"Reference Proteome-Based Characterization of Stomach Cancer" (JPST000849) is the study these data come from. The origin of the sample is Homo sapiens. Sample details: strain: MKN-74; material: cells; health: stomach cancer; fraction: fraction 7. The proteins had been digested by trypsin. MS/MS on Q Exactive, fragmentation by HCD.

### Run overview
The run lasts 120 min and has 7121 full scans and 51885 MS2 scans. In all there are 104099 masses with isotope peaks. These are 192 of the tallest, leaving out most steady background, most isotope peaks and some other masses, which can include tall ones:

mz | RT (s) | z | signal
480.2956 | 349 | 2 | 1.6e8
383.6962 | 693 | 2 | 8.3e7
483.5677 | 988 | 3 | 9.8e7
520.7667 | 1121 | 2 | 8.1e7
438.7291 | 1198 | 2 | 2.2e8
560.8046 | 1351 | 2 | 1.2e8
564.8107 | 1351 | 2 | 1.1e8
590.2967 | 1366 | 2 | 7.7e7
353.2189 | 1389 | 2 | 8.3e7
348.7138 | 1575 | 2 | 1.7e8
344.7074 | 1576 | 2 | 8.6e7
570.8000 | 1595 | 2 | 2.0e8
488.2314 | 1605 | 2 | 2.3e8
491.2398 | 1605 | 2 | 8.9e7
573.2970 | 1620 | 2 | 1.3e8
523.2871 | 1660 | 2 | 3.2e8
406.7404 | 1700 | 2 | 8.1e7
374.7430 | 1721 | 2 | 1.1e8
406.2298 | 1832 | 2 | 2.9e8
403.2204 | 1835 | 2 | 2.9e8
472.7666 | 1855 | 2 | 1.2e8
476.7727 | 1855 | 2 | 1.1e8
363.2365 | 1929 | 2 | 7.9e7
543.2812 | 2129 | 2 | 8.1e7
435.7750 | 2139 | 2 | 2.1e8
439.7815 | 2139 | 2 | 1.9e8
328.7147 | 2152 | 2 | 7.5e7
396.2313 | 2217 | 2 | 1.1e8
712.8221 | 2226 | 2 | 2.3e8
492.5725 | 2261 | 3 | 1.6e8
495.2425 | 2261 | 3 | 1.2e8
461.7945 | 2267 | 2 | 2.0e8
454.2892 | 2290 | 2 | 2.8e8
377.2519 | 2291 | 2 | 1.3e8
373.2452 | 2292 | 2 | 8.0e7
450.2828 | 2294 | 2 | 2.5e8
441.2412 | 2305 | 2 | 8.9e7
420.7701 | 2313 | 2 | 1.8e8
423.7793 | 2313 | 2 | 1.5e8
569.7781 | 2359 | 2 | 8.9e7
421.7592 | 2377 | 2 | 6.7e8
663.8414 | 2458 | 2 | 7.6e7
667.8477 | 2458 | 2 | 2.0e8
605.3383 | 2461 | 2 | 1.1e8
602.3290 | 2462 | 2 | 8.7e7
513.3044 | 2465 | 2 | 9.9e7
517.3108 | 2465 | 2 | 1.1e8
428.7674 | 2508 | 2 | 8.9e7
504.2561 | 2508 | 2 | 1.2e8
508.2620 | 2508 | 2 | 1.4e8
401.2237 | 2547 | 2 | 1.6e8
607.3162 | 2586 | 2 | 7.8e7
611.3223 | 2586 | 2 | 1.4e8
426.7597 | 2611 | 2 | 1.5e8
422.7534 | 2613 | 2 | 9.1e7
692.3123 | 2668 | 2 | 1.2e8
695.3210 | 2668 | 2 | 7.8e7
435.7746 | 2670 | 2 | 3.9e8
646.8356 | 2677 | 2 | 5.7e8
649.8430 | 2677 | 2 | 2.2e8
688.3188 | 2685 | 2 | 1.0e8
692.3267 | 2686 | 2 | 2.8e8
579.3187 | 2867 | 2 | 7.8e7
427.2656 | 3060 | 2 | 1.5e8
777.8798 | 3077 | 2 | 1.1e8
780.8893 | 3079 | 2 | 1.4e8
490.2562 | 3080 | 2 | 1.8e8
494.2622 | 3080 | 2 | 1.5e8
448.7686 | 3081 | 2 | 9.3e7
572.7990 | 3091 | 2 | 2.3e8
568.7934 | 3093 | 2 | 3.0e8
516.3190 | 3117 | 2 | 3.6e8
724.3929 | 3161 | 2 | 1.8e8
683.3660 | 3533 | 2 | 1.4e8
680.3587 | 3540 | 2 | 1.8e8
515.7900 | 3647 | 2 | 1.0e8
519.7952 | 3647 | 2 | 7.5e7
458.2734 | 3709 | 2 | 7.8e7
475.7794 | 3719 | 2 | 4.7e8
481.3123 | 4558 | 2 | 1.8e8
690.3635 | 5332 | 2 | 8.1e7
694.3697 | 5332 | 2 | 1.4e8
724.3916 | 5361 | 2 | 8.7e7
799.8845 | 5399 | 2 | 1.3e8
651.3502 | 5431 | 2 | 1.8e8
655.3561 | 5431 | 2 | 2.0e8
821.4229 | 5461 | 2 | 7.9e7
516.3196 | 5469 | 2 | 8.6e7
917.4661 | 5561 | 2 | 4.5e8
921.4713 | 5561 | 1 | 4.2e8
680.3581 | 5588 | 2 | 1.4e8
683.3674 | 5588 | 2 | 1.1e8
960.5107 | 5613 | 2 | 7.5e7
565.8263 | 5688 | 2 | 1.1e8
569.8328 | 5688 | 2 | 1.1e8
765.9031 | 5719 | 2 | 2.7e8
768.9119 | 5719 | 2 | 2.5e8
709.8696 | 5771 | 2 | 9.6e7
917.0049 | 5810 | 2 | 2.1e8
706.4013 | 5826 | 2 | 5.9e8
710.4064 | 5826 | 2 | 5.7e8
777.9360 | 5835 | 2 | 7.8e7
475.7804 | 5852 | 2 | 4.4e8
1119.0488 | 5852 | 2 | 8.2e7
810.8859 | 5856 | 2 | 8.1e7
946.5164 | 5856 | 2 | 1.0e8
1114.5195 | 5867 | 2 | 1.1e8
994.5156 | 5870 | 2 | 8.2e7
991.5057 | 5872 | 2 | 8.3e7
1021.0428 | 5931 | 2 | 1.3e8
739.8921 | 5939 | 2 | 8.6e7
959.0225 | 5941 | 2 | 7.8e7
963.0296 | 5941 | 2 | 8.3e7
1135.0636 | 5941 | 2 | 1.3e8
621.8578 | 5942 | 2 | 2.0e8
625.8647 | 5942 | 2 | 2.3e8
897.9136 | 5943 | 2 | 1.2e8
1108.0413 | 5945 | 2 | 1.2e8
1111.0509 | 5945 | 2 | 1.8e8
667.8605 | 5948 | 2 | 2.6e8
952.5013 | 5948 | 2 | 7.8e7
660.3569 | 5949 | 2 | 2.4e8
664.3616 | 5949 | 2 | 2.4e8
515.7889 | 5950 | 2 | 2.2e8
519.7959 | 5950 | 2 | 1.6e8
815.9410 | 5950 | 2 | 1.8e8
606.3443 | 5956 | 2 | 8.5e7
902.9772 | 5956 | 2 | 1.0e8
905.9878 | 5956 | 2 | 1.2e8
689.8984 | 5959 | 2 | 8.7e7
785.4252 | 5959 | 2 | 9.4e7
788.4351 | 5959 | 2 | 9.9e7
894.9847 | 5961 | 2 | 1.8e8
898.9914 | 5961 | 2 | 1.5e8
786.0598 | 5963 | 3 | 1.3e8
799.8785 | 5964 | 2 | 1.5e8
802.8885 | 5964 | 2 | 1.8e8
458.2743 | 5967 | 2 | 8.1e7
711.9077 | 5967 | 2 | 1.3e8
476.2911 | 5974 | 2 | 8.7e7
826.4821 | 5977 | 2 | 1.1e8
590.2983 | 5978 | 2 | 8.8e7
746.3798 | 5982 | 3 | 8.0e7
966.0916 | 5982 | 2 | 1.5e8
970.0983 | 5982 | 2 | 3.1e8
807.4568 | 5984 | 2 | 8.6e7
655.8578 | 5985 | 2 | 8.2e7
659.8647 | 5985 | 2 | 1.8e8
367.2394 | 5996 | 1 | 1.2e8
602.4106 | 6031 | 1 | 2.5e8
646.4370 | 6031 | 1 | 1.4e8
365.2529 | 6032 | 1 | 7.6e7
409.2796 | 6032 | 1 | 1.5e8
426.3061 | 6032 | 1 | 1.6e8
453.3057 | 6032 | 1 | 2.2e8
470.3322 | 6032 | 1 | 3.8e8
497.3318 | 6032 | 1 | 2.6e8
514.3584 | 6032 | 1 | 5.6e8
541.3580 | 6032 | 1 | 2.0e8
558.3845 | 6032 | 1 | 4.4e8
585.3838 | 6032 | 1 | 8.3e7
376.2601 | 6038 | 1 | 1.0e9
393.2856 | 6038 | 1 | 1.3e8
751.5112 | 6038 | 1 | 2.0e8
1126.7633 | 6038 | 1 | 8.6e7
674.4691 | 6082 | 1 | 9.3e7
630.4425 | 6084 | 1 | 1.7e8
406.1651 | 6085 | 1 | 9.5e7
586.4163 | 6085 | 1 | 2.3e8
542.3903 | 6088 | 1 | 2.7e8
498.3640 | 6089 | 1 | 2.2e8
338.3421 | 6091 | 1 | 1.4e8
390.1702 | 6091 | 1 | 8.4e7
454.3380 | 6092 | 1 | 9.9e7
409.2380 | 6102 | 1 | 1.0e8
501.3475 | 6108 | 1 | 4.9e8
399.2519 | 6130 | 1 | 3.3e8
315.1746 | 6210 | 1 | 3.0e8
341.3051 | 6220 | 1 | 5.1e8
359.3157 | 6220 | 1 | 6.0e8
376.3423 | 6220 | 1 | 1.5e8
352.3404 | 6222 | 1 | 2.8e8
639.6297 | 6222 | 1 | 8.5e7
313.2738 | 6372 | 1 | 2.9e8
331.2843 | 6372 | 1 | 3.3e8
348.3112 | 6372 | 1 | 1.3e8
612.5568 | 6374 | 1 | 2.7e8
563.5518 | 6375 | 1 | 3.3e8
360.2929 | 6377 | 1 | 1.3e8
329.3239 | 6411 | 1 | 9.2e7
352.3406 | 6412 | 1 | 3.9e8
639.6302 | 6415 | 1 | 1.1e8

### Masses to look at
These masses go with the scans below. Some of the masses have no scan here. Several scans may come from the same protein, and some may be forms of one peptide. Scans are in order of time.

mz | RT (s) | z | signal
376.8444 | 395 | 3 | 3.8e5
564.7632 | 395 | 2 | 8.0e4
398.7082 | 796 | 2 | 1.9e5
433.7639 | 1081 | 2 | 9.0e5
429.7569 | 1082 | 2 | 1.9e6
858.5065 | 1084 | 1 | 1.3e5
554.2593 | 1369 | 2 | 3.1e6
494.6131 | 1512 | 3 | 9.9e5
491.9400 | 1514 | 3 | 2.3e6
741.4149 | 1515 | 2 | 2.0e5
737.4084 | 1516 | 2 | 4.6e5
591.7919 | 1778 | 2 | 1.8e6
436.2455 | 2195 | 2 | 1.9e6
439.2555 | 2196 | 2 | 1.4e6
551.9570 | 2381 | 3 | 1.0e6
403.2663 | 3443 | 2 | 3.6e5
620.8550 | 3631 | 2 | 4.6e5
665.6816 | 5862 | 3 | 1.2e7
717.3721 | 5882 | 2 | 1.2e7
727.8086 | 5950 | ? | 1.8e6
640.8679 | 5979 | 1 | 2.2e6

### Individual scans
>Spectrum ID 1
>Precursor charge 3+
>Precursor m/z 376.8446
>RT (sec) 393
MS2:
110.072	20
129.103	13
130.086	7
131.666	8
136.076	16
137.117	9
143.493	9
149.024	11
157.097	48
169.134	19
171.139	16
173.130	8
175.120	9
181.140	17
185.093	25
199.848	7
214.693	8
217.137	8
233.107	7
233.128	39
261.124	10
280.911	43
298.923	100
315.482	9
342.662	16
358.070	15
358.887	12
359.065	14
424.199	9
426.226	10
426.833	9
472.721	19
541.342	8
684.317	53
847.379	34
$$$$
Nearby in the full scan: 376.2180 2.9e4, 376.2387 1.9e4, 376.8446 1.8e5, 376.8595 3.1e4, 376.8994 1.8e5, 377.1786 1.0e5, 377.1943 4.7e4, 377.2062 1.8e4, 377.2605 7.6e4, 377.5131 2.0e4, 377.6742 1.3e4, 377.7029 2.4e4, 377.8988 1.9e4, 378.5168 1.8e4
Shortlist:
- PSPYGSNHNR	secure, 99%
Protein: Polypeptide N-acetylgalactosaminyltransferase 3 (GALNT3, Q14435)
Explained peaks: 175.120 y1+ | 426.226 y3+ | 684.317 y6+ | 342.662 y6++ | 847.379 y7+ | 424.199 y7++ | 472.721 y8++ | 315.482 y8+++ | 185.093 b2+ | 157.097 a2+ | 110.072 immonium H | 136.076 immonium Y

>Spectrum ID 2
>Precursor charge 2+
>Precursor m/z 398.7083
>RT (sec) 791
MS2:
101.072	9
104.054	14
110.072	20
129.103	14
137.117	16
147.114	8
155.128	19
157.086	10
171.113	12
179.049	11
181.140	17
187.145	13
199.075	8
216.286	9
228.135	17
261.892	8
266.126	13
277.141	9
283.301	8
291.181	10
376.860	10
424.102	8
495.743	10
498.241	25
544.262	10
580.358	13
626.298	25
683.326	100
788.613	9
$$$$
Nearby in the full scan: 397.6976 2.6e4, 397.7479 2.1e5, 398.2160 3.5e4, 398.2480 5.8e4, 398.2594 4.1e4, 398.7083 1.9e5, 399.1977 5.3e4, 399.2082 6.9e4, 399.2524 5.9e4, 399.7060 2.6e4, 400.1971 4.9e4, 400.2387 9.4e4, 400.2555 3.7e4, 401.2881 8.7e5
Shortlist:
- LGGAGMER(+6.02)	secure, 99%
Protein: Heterogeneous nuclear ribonucleoprotein M (HNRNPM, P52272)
Explained peaks: 181.140 y1+ | 498.241 y4+ | 626.298 y6+ | 683.326 y7+ | 171.113 b2+ | 228.135 b3+ | 104.054 immonium M

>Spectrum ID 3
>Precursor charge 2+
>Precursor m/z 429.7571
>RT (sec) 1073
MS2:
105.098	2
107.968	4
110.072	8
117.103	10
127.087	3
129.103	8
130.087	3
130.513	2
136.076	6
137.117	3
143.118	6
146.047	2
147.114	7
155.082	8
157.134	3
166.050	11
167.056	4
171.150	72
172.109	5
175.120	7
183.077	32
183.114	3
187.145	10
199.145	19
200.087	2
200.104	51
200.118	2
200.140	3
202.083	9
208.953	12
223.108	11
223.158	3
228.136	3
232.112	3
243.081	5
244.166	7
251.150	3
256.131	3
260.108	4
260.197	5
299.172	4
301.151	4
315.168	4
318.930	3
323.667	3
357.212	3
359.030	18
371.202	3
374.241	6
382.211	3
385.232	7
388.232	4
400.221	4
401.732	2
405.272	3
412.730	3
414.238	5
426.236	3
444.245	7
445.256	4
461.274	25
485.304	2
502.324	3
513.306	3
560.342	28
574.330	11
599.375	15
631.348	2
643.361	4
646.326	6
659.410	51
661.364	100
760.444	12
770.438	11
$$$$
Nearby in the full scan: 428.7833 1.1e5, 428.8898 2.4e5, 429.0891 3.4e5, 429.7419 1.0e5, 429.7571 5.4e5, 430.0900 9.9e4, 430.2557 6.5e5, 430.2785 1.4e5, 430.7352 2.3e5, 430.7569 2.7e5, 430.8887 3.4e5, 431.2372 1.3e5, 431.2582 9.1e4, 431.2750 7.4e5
Shortlist:
- AQVVSNLK	secure, 99%
Protein: Talin-1 (TLN1, Q9Y490)
Explained peaks: 147.114 y1+ | 260.197 y2+ | 374.241 y3+ | 461.274 y4+ | 560.342 y5+ | 659.410 y6+ | 200.104 b2+ | 299.172 b3+ | 129.103 y1-H2O+ | 130.087 y1-NH3+ | 357.212 y3-NH3+ | 444.245 y4-NH3+ | 770.438 y7-NH3+ | 385.232 y7-H2O++ | 183.077 b2-NH3+ | 172.109 a2+ | 301.151 int VSN | 315.168 int SNL | 400.221 int VVSN | 414.238 int QVVS

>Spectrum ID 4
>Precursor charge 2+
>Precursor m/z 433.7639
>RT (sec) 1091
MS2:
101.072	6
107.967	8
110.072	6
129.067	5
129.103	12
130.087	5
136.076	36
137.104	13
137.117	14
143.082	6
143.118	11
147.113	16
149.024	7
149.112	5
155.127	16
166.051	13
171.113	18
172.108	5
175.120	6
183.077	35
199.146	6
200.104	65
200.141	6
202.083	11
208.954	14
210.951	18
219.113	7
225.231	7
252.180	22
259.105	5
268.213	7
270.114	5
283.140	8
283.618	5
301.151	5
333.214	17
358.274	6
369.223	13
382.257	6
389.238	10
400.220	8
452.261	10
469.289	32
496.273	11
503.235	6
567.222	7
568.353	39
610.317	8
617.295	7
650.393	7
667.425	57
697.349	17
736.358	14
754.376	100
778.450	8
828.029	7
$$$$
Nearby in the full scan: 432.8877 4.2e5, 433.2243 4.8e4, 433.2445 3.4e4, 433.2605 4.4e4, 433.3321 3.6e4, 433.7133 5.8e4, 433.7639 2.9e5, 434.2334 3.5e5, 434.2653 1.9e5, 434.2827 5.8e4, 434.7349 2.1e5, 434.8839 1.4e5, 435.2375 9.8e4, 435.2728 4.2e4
Against scan 3, this peptide measures about 8.01 Da heavier. The peaks in common include scan 3's b2+. Moved by the same mass: scan 3's y1+ to 155.127, y2+ to 268.213, y3+ to 382.257, y4+ to 469.289, y5+ to 568.353.
Shortlist:
- AQVVSNLK(+8.01)	secure, 99%
Protein: Talin-1 (TLN1, Q9Y490)
Explained peaks: 155.127 y1+ | 268.213 y2+ | 382.257 y3+ | 469.289 y4+ | 568.353 y5+ | 667.425 y6+ | 200.104 b2+ | 137.117 y1-H2O+ | 452.261 y4-NH3+ | 650.393 y6-NH3+ | 778.450 y7-NH3+ | 389.238 y7-H2O++ | 183.077 b2-NH3+ | 172.108 a2+ | 283.140 int VSN-H2O | 301.151 int VSN | 400.220 int VVSN | 101.072 immonium Q

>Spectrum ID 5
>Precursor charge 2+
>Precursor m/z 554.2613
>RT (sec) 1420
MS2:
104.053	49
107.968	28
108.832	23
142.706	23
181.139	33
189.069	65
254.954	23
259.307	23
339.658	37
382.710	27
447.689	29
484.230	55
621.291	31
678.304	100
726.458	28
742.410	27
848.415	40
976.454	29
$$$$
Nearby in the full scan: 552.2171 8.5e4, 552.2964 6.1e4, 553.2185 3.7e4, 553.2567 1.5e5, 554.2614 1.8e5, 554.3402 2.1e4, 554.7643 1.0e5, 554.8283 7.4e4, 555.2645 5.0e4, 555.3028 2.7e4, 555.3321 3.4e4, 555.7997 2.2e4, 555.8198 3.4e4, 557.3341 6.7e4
Shortlist:
- MGAGLGHGMDR(+6.02)	secure, 99%
Protein: Heterogeneous nuclear ribonucleoprotein M (HNRNPM, P52272)
Explained peaks: 181.139 y1+ | 484.230 y4+ | 621.291 y5+ | 678.304 y6+ | 339.658 y6++ | 848.415 y8+ | 189.069 b2+ | 104.053 immonium M

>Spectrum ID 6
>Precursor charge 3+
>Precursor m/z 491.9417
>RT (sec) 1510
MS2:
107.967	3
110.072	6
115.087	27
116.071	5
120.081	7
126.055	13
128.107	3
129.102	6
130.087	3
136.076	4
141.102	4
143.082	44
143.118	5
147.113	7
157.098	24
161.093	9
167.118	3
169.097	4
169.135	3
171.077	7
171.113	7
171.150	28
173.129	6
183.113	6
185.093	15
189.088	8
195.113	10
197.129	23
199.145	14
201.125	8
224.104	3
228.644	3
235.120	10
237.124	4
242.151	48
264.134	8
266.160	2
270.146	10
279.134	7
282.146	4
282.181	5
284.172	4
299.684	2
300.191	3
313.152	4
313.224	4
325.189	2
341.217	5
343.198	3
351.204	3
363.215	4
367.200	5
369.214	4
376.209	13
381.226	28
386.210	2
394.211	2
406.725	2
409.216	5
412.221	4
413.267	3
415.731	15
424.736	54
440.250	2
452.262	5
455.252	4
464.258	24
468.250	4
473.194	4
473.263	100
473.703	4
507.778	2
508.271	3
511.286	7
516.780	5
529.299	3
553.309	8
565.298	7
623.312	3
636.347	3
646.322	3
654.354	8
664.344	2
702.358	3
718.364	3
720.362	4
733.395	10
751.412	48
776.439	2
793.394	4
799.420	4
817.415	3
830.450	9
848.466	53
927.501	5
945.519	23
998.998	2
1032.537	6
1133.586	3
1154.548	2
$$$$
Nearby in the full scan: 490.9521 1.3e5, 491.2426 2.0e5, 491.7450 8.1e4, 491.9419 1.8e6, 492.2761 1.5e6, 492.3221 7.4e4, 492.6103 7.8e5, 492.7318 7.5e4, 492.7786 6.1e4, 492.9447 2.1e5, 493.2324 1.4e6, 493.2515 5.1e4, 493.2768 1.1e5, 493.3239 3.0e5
Shortlist:
- AAVVTSPPPTTAPHK	secure, 99%
Protein: Alpha-adducin (ADD1, P35611)
Explained peaks: 147.113 y1+ | 284.172 y2+ | 381.226 y3+ | 452.262 y4+ | 553.309 y5+ | 654.354 y6+ | 751.412 y7+ | 376.209 y7++ | 848.466 y8+ | 424.736 y8++ | 945.519 y9+ | 473.263 y9++ | 1032.537 y10+ | 516.780 y10++ | 1133.586 y11+ | 143.082 b2+ | 242.151 b3+ | 341.217 b4+ | 529.299 b6+ | 129.102 y1-H2O+ | 130.087 y1-NH3+ | 266.160 y2-H2O+ | 363.215 y3-H2O+ | 636.347 y6-H2O+ | 733.395 y7-H2O+ | 367.200 y7-H2O++ | 830.450 y8-H2O+ | 415.731 y8-H2O++ | 927.501 y9-H2O+ | 464.258 y9-H2O++ | 507.778 y10-H2O++ | 508.271 y10-NH3++ | 511.286 b6-H2O+ | 115.087 a2+ | 313.224 a4+ | 141.102 int AP-CO | 143.118 int AV-CO | 157.098 int SP-CO | 161.093 int TS-CO | 167.118 int PP-CO | 169.097 int AP | 171.077 int TS-H2O | 171.113 int AV | 171.150 int VV-CO | 173.129 int VT-CO | 183.113 int VT-H2O | 185.093 int SP | 189.088 int TS | 195.113 int PP | 199.145 int VV | 201.125 int VT | 235.120 int PH | 264.134 int SPP-H2O | 270.146 int TAP | 282.146 int SPP | 282.181 int VVT-H2O | 300.191 int VVT | 565.298 int PPPTTA | 110.072 immonium H

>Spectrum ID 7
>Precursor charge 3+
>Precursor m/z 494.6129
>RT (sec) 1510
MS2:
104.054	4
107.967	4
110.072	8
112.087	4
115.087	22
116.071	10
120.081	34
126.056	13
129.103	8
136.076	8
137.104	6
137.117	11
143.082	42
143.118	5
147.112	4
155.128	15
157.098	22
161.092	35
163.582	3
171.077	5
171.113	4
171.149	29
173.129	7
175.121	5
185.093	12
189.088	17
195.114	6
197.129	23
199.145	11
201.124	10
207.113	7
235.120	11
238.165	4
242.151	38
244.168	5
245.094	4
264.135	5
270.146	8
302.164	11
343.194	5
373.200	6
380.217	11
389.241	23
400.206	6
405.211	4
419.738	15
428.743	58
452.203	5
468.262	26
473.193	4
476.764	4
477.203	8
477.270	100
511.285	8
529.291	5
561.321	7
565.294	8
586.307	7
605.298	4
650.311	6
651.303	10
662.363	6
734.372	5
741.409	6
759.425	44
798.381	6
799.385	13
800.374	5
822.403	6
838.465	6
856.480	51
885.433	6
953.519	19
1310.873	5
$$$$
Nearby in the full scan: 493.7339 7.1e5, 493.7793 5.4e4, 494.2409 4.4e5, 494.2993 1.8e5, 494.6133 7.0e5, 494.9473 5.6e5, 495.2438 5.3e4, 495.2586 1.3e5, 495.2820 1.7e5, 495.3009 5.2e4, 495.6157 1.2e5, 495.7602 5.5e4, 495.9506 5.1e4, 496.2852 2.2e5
Compared with scan 6, this peptide measures about 8.01 Da heavier. Recurring here: scan 6's b2+ and b3+. Moved by the same mass: that scan's y1+ to 155.128, y3+ to 389.241, y5+ to 561.321, y6+ to 662.363, y7+ to 759.425.
Shortlist:
- AAVVTSPPPTTAPHK(+8.01)	secure, 99%
Protein: Alpha-adducin (ADD1, P35611)
Explained peaks: 155.128 y1+ | 389.241 y3+ | 561.321 y5+ | 662.363 y6+ | 759.425 y7+ | 380.217 y7++ | 856.480 y8+ | 428.743 y8++ | 953.519 y9+ | 477.270 y9++ | 143.082 b2+ | 242.151 b3+ | 137.117 y1-H2O+ | 741.409 y7-H2O+ | 838.465 y8-H2O+ | 419.738 y8-H2O++ | 468.262 y9-H2O++ | 511.285 b6-H2O+ | 115.087 a2+ | 143.118 int AV-CO | 157.098 int SP-CO | 161.092 int TS-CO | 171.077 int TS-H2O | 171.113 int AV | 171.149 int VV-CO | 173.129 int VT-CO | 185.093 int SP | 189.088 int TS | 195.114 int PP | 199.145 int VV | 201.124 int VT | 235.120 int PH | 270.146 int TAP | 110.072 immonium H

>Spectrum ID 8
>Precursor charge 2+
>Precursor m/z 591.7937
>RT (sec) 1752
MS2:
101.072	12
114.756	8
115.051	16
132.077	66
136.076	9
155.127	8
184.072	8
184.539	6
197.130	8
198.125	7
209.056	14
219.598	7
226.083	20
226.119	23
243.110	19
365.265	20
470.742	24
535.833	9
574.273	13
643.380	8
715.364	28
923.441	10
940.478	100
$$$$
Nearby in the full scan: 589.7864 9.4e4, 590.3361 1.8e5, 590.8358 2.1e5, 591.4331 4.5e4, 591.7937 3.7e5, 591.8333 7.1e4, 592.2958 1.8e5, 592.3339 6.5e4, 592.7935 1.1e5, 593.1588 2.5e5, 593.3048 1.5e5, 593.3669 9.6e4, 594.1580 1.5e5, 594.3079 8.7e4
Shortlist:
- NQPQFQQMR(+6.02)	uncertain, 60%
- anything else	uncertain, 40%
Protein: UV excision repair protein RAD23 homolog B (RAD23B, P54727), if the peptide is right
Explained peaks: 715.364 y5+ | 940.478 y7+ | 470.742 y7++ | 243.110 b2+ | 923.441 y7-NH3+ | 226.083 b2-NH3+ | 198.125 int QP-CO | 226.119 int QP | 101.072 immonium Q

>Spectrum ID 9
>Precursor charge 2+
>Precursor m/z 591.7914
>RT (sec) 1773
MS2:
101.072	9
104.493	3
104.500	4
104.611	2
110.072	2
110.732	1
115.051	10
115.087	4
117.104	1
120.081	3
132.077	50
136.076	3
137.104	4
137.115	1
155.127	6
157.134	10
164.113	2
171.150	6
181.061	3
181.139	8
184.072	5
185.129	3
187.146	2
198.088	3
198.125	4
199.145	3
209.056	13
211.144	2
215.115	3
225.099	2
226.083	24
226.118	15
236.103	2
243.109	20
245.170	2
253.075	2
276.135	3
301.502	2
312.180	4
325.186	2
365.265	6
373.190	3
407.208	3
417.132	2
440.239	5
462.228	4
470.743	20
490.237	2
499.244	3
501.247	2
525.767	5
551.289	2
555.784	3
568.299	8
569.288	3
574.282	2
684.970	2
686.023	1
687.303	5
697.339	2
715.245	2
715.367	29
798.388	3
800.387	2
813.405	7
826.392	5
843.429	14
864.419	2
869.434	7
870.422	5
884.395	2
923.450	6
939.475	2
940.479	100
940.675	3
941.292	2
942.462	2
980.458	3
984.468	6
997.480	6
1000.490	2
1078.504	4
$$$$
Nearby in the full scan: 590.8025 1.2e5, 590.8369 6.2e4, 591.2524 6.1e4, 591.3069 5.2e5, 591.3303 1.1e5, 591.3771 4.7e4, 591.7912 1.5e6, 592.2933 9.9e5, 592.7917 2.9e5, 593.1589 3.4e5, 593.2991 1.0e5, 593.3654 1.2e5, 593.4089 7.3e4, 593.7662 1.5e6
Shortlist:
- NQPQFQQMR(+6.02)	secure, 99%
Protein: UV excision repair protein RAD23 homolog B (RAD23B, P54727)
Explained peaks: 181.139 y1+ | 312.180 y2+ | 440.239 y3+ | 568.299 y4+ | 715.367 y5+ | 843.429 y6+ | 940.479 y7+ | 470.743 y7++ | 243.109 b2+ | 164.113 y1-NH3+ | 826.392 y6-NH3+ | 923.450 y7-NH3+ | 462.228 y7-NH3++ | 225.099 b2-H2O+ | 226.083 b2-NH3+ | 215.115 a2+ | 198.125 int QP-CO | 226.118 int QP | 276.135 int QF | 373.190 int PQF | 501.247 int QPQF | 101.072 immonium Q | 120.081 immonium F

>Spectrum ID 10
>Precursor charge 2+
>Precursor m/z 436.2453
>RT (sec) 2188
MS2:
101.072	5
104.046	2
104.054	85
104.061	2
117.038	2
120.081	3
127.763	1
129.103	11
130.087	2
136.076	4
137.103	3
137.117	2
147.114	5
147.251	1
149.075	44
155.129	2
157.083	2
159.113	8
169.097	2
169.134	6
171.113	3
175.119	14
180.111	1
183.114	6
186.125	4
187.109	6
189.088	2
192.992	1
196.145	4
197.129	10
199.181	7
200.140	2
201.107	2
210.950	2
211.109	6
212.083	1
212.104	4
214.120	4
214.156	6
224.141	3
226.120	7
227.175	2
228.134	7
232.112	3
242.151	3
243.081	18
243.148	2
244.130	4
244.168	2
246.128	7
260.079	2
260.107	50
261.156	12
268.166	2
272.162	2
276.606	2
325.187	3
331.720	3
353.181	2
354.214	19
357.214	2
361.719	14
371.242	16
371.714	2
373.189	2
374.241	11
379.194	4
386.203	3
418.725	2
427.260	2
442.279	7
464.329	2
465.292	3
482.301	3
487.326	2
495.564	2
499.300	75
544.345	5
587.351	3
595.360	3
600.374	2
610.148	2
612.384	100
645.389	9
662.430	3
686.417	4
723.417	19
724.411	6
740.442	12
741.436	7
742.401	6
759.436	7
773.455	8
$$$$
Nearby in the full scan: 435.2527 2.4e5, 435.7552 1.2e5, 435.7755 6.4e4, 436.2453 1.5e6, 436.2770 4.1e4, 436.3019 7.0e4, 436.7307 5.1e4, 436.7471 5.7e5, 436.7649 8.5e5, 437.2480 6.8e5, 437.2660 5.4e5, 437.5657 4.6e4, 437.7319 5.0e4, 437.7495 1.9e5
Shortlist:
- MQIGAPVR	secure, 99%
Protein: Polypeptide N-acetylgalactosaminyltransferase 3 (GALNT3, Q14435)
Explained peaks: 175.119 y1+ | 371.242 y3+ | 442.279 y4+ | 499.300 y5+ | 612.384 y6+ | 740.442 y7+ | 260.107 b2+ | 373.189 b3+ | 354.214 y3-NH3+ | 595.360 y6-NH3+ | 723.417 y7-NH3+ | 243.081 b2-NH3+ | 232.112 a2+ | 169.097 int AP | 169.134 int PV-CO | 171.113 int IG | 197.129 int PV | 214.156 int QI-CO | 226.120 int GAP | 242.151 int QI | 268.166 int APV | 325.187 int GAPV | 101.072 immonium Q | 104.054 immonium M
Probably co-isolated: LNTGILNK, 2+, precursor 436.76. Ions: 147.114 y1+ | 228.134 b2+ | 261.156 y2+ | 374.241 y3+ | 386.203 b4+ | 487.326 y4+ | 544.345 y5+ | 759.436 y7+

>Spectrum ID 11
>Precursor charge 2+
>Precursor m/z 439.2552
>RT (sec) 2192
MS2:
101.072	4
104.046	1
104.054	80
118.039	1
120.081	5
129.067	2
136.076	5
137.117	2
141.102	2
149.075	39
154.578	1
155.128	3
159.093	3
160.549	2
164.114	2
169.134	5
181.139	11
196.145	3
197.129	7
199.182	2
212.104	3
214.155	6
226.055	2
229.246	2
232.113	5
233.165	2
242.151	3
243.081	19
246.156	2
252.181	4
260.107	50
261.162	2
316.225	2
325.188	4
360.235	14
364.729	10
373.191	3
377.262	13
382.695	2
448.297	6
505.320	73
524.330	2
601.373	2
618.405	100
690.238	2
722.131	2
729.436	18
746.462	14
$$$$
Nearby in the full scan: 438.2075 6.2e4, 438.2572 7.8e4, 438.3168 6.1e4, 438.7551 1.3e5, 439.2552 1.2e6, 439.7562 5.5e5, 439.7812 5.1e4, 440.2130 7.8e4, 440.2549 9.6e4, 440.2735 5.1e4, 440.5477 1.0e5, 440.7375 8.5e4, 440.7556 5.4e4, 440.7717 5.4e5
Against scan 10, the neutral mass is about 6.02 Da heavier. The peaks in common include that scan's b2+ and b3+. Moved by the same mass: scan 10's y1+ to 181.139, y3+ to 377.262, y4+ to 448.297, y5+ to 505.320, y6+ to 618.405.
Shortlist:
- MQIGAPVR(+6.02)	secure, 99%
Protein: Polypeptide N-acetylgalactosaminyltransferase 3 (GALNT3, Q14435)
Explained peaks: 181.139 y1+ | 377.262 y3+ | 448.297 y4+ | 505.320 y5+ | 618.405 y6+ | 746.462 y7+ | 260.107 b2+ | 373.191 b3+ | 164.114 y1-NH3+ | 360.235 y3-NH3+ | 601.373 y6-NH3+ | 729.436 y7-NH3+ | 243.081 b2-NH3+ | 232.113 a2+ | 129.067 int GA | 169.134 int PV-CO | 197.129 int PV | 214.155 int QI-CO | 242.151 int QI | 325.188 int GAPV | 101.072 immonium Q | 104.054 immonium M

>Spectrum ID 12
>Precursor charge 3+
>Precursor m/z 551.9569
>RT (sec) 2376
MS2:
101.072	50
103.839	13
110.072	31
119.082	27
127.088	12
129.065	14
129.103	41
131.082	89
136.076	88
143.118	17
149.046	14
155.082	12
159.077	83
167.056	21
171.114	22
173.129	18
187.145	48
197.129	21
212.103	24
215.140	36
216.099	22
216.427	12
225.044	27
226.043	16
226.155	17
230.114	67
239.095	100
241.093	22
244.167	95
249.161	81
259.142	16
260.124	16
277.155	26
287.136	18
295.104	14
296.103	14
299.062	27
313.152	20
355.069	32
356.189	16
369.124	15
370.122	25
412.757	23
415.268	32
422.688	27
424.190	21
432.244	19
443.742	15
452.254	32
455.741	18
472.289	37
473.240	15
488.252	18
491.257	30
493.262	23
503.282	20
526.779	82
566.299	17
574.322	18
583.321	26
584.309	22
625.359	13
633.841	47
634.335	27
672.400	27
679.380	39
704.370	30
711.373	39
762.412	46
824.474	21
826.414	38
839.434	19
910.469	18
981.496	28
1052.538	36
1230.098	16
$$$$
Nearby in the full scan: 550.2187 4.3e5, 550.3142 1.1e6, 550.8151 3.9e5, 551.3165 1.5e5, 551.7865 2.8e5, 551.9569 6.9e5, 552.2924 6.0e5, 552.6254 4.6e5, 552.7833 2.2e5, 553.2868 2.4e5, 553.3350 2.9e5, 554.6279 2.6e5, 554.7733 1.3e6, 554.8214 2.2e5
Shortlist:
- SATQTIAAAQHAASTPK	secure, 99%
Protein: Talin-1 (TLN1, Q9Y490)
Explained peaks: 244.167 y2+ | 432.244 y4+ | 503.282 y5+ | 574.322 y6+ | 711.373 y7+ | 356.189 y7++ | 839.434 y8+ | 910.469 y9+ | 455.741 y9++ | 981.496 y10+ | 491.257 y10++ | 1052.538 y11+ | 526.779 y11++ | 583.321 y12++ | 633.841 y13++ | 159.077 b2+ | 260.124 b3+ | 129.103 y1-H2O+ | 226.155 y2-H2O+ | 584.309 b6-H2O+ | 131.082 a2+ | 212.103 int AAS-H2O | 230.114 int AAS | 101.072 immonium Q | 110.072 immonium H

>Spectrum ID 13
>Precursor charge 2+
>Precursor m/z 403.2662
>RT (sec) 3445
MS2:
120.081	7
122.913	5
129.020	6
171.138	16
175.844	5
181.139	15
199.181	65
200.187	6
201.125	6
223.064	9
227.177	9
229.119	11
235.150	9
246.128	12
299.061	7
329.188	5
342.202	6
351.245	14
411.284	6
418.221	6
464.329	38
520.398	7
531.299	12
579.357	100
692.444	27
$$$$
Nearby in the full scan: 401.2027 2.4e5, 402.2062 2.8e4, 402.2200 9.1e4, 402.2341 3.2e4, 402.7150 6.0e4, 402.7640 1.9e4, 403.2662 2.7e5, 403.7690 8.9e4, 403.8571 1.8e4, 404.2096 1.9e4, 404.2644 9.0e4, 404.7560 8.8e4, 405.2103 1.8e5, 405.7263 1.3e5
Shortlist:
- LLDIVAR(+6.02)	secure, 99%
Protein: Heat shock protein 75 kDa, mitochondrial (TRAP1, Q12931)
Explained peaks: 181.139 y1+ | 351.245 y3+ | 464.329 y4+ | 579.357 y5+ | 692.444 y6+ | 227.177 b2+ | 342.202 b3+ | 235.150 y2-NH3+ | 199.181 a2+ | 201.125 int LD-CO | 229.119 int LD | 200.187 a2+ isotope

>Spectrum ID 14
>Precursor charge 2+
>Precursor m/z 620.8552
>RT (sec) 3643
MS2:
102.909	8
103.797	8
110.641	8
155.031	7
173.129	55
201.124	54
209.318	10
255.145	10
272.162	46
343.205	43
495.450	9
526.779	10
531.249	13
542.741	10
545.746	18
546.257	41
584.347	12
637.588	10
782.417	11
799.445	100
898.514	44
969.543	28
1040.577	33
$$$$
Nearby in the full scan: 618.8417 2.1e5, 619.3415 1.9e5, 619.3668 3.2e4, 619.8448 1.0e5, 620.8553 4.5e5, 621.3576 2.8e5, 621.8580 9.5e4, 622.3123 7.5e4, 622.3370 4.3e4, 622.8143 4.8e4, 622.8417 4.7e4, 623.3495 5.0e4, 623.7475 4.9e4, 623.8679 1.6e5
Shortlist:
- SLAAVSQQLAPR	secure, 99%
Protein: Talin-1 (TLN1, Q9Y490)
Explained peaks: 343.205 y3+ | 584.347 y5+ | 799.445 y7+ | 1040.577 y10+ | 201.124 b2+ | 272.162 b3+ | 898.514 b9+ | 969.543 b10+ | 255.145 y2-NH3+ | 782.417 y7-NH3+ | 173.129 a2+

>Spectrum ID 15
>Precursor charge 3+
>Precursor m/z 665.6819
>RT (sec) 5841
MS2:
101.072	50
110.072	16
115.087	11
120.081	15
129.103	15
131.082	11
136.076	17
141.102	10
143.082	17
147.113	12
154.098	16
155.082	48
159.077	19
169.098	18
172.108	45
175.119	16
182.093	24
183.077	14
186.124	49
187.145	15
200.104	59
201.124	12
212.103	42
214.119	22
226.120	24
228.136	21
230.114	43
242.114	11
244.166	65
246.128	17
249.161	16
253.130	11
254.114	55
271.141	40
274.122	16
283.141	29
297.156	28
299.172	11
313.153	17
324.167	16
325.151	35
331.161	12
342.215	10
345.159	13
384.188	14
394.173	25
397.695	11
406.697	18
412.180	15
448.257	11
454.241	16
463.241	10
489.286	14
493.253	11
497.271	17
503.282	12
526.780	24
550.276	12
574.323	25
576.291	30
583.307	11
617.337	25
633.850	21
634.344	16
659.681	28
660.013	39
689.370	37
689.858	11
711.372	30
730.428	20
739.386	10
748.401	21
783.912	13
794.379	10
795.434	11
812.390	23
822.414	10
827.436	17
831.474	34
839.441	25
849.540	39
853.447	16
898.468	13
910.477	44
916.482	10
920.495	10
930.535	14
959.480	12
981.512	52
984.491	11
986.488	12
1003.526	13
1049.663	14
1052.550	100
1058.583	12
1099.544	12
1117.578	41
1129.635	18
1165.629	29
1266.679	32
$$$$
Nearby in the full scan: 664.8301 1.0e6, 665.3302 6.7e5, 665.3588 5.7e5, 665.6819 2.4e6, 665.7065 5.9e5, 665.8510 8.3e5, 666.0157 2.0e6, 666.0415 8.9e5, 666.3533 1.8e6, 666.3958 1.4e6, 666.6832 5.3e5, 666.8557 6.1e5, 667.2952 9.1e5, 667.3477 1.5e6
Compared with scan 12, this peptide measures about 341.17 Da heavier. The peaks in common include that scan's y6+, y7+, y8+, y9+, y10+, y11+, y11++ and y13++.
Shortlist:
- QAAASATQTIAAAQHAASTPK	secure, 99%
Protein: Talin-1 (TLN1, Q9Y490)
Explained peaks: 147.113 y1+ | 244.166 y2+ | 503.282 y5+ | 574.323 y6+ | 711.372 y7+ | 839.441 y8+ | 910.477 y9+ | 981.512 y10+ | 1052.550 y11+ | 526.780 y11++ | 1165.629 y12+ | 1266.679 y13+ | 633.850 y13++ | 748.401 y15++ | 783.912 y16++ | 827.436 y17++ | 898.468 y19++ | 200.104 b2+ | 271.141 b3+ | 129.103 y1-H2O+ | 822.414 y8-NH3+ | 689.370 y14-NH3++ | 739.386 y15-H2O++ | 182.093 b2-H2O+ | 183.077 b2-NH3+ | 253.130 b3-H2O+ | 254.114 b3-NH3+ | 324.167 b4-H2O+ | 325.151 b4-NH3+ | 412.180 b5-NH3+ | 812.390 b9-H2O+ | 101.072 a1+ | 172.108 a2+ | 659.681 p-H2O+++ | 660.013 p-NH3+++ | 115.087 int AA-CO | 131.082 int AS-CO | 143.082 int AA | 159.077 int AS | 212.103 int TQ-H2O | 214.119 int AAA | 230.114 int TQ | 313.153 int TQT-H2O | 331.161 int TQT | 110.072 immonium H

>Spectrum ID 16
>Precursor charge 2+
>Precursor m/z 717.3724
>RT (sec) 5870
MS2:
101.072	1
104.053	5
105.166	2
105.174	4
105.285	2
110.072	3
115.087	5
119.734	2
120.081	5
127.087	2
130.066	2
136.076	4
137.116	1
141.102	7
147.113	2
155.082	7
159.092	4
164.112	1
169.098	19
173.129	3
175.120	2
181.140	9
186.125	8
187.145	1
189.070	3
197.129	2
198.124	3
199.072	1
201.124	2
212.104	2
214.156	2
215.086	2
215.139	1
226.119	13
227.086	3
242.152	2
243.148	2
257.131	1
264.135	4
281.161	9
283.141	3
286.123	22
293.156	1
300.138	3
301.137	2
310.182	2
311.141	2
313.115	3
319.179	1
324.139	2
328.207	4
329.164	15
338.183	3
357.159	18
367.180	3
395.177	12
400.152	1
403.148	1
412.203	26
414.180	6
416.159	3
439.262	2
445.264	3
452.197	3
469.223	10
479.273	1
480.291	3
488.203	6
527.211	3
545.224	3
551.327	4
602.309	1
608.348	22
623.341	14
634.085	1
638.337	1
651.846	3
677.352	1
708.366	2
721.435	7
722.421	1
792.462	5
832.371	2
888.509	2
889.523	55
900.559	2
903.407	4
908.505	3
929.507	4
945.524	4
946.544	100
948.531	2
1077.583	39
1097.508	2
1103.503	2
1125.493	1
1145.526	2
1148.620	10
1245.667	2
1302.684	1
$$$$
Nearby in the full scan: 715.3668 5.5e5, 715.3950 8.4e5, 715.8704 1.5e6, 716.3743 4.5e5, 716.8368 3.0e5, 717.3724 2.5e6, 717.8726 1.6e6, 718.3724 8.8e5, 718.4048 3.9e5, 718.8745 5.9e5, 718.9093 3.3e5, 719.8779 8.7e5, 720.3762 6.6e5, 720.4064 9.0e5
Shortlist:
- MGPAMGPALGAGIER(+6.02)	secure, 99%
Protein: Heterogeneous nuclear ribonucleoprotein M (HNRNPM, P52272)
Explained peaks: 181.140 y1+ | 310.182 y2+ | 480.291 y4+ | 551.327 y5+ | 608.348 y6+ | 721.435 y7+ | 792.462 y8+ | 889.523 y9+ | 445.264 y9++ | 946.544 y10+ | 1077.583 y11+ | 1148.620 y12+ | 1245.667 y13+ | 623.341 y13++ | 1302.684 y14+ | 651.846 y14++ | 189.070 b2+ | 286.123 b3+ | 357.159 b4+ | 488.203 b5+ | 545.224 b6+ | 164.112 y1-NH3+ | 293.156 y2-NH3+ | 929.507 y10-NH3+ | 527.211 b6-H2O+ | 329.164 a4+ | 708.366 p-H2O++ | 127.087 int GP-CO | 141.102 int PA-CO | 155.082 int GP | 169.098 int PA | 226.119 int GPA | 242.152 int ALG | 300.138 int PAM | 104.053 immonium M

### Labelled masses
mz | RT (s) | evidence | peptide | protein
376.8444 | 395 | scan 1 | PSPYGSNHNR | GALNT3
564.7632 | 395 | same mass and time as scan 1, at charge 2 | PSPYGSNHNR | GALNT3
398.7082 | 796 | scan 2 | LGGAGMER(+6.02) | HNRNPM
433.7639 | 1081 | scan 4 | AQVVSNLK(+8.01) | TLN1
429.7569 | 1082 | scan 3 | AQVVSNLK | TLN1
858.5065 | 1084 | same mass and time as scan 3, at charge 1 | AQVVSNLK | TLN1
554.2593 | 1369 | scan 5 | MGAGLGHGMDR(+6.02) | HNRNPM
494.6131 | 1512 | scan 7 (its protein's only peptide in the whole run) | AAVVTSPPPTTAPHK(+8.01) | ADD1 (rests on one peptide)
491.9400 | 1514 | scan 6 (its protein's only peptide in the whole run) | AAVVTSPPPTTAPHK | ADD1 (rests on one peptide)
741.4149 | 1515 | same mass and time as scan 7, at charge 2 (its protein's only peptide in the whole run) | AAVVTSPPPTTAPHK(+8.01) | ADD1 (rests on one peptide)
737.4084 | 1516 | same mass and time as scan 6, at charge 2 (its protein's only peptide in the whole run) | AAVVTSPPPTTAPHK | ADD1 (rests on one peptide)
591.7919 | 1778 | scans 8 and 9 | NQPQFQQMR(+6.02) | RAD23B
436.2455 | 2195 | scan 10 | MQIGAPVR | GALNT3
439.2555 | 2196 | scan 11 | MQIGAPVR(+6.02) | GALNT3
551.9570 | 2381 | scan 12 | SATQTIAAAQHAASTPK | TLN1
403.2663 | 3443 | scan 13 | LLDIVAR(+6.02) | TRAP1
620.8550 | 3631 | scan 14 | SLAAVSQQLAPR | TLN1
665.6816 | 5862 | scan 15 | QAAASATQTIAAAQHAASTPK | TLN1
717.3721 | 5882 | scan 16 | MGPAMGPALGAGIER(+6.02) | HNRNPM
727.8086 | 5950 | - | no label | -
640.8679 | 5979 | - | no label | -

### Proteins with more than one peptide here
- Scans 1, 10 and 11: 2 peptides of Polypeptide N-acetylgalactosaminyltransferase 3 (GALNT3, Q14435). These scans cover residues 80-87 and 319-328 of its 633 residues.
- Scans 2, 5 and 16: 3 peptides of Heterogeneous nuclear ribonucleoprotein M (HNRNPM, P52272). These scans cover residues 411-429 and 592-606 of its 730 residues.
- Scans 3, 4, 12, 14 and 15: 4 peptides of Talin-1 (TLN1, Q9Y490). These scans cover residues 923-943, 1299-1306 and 1679-1690 of its 2541 residues.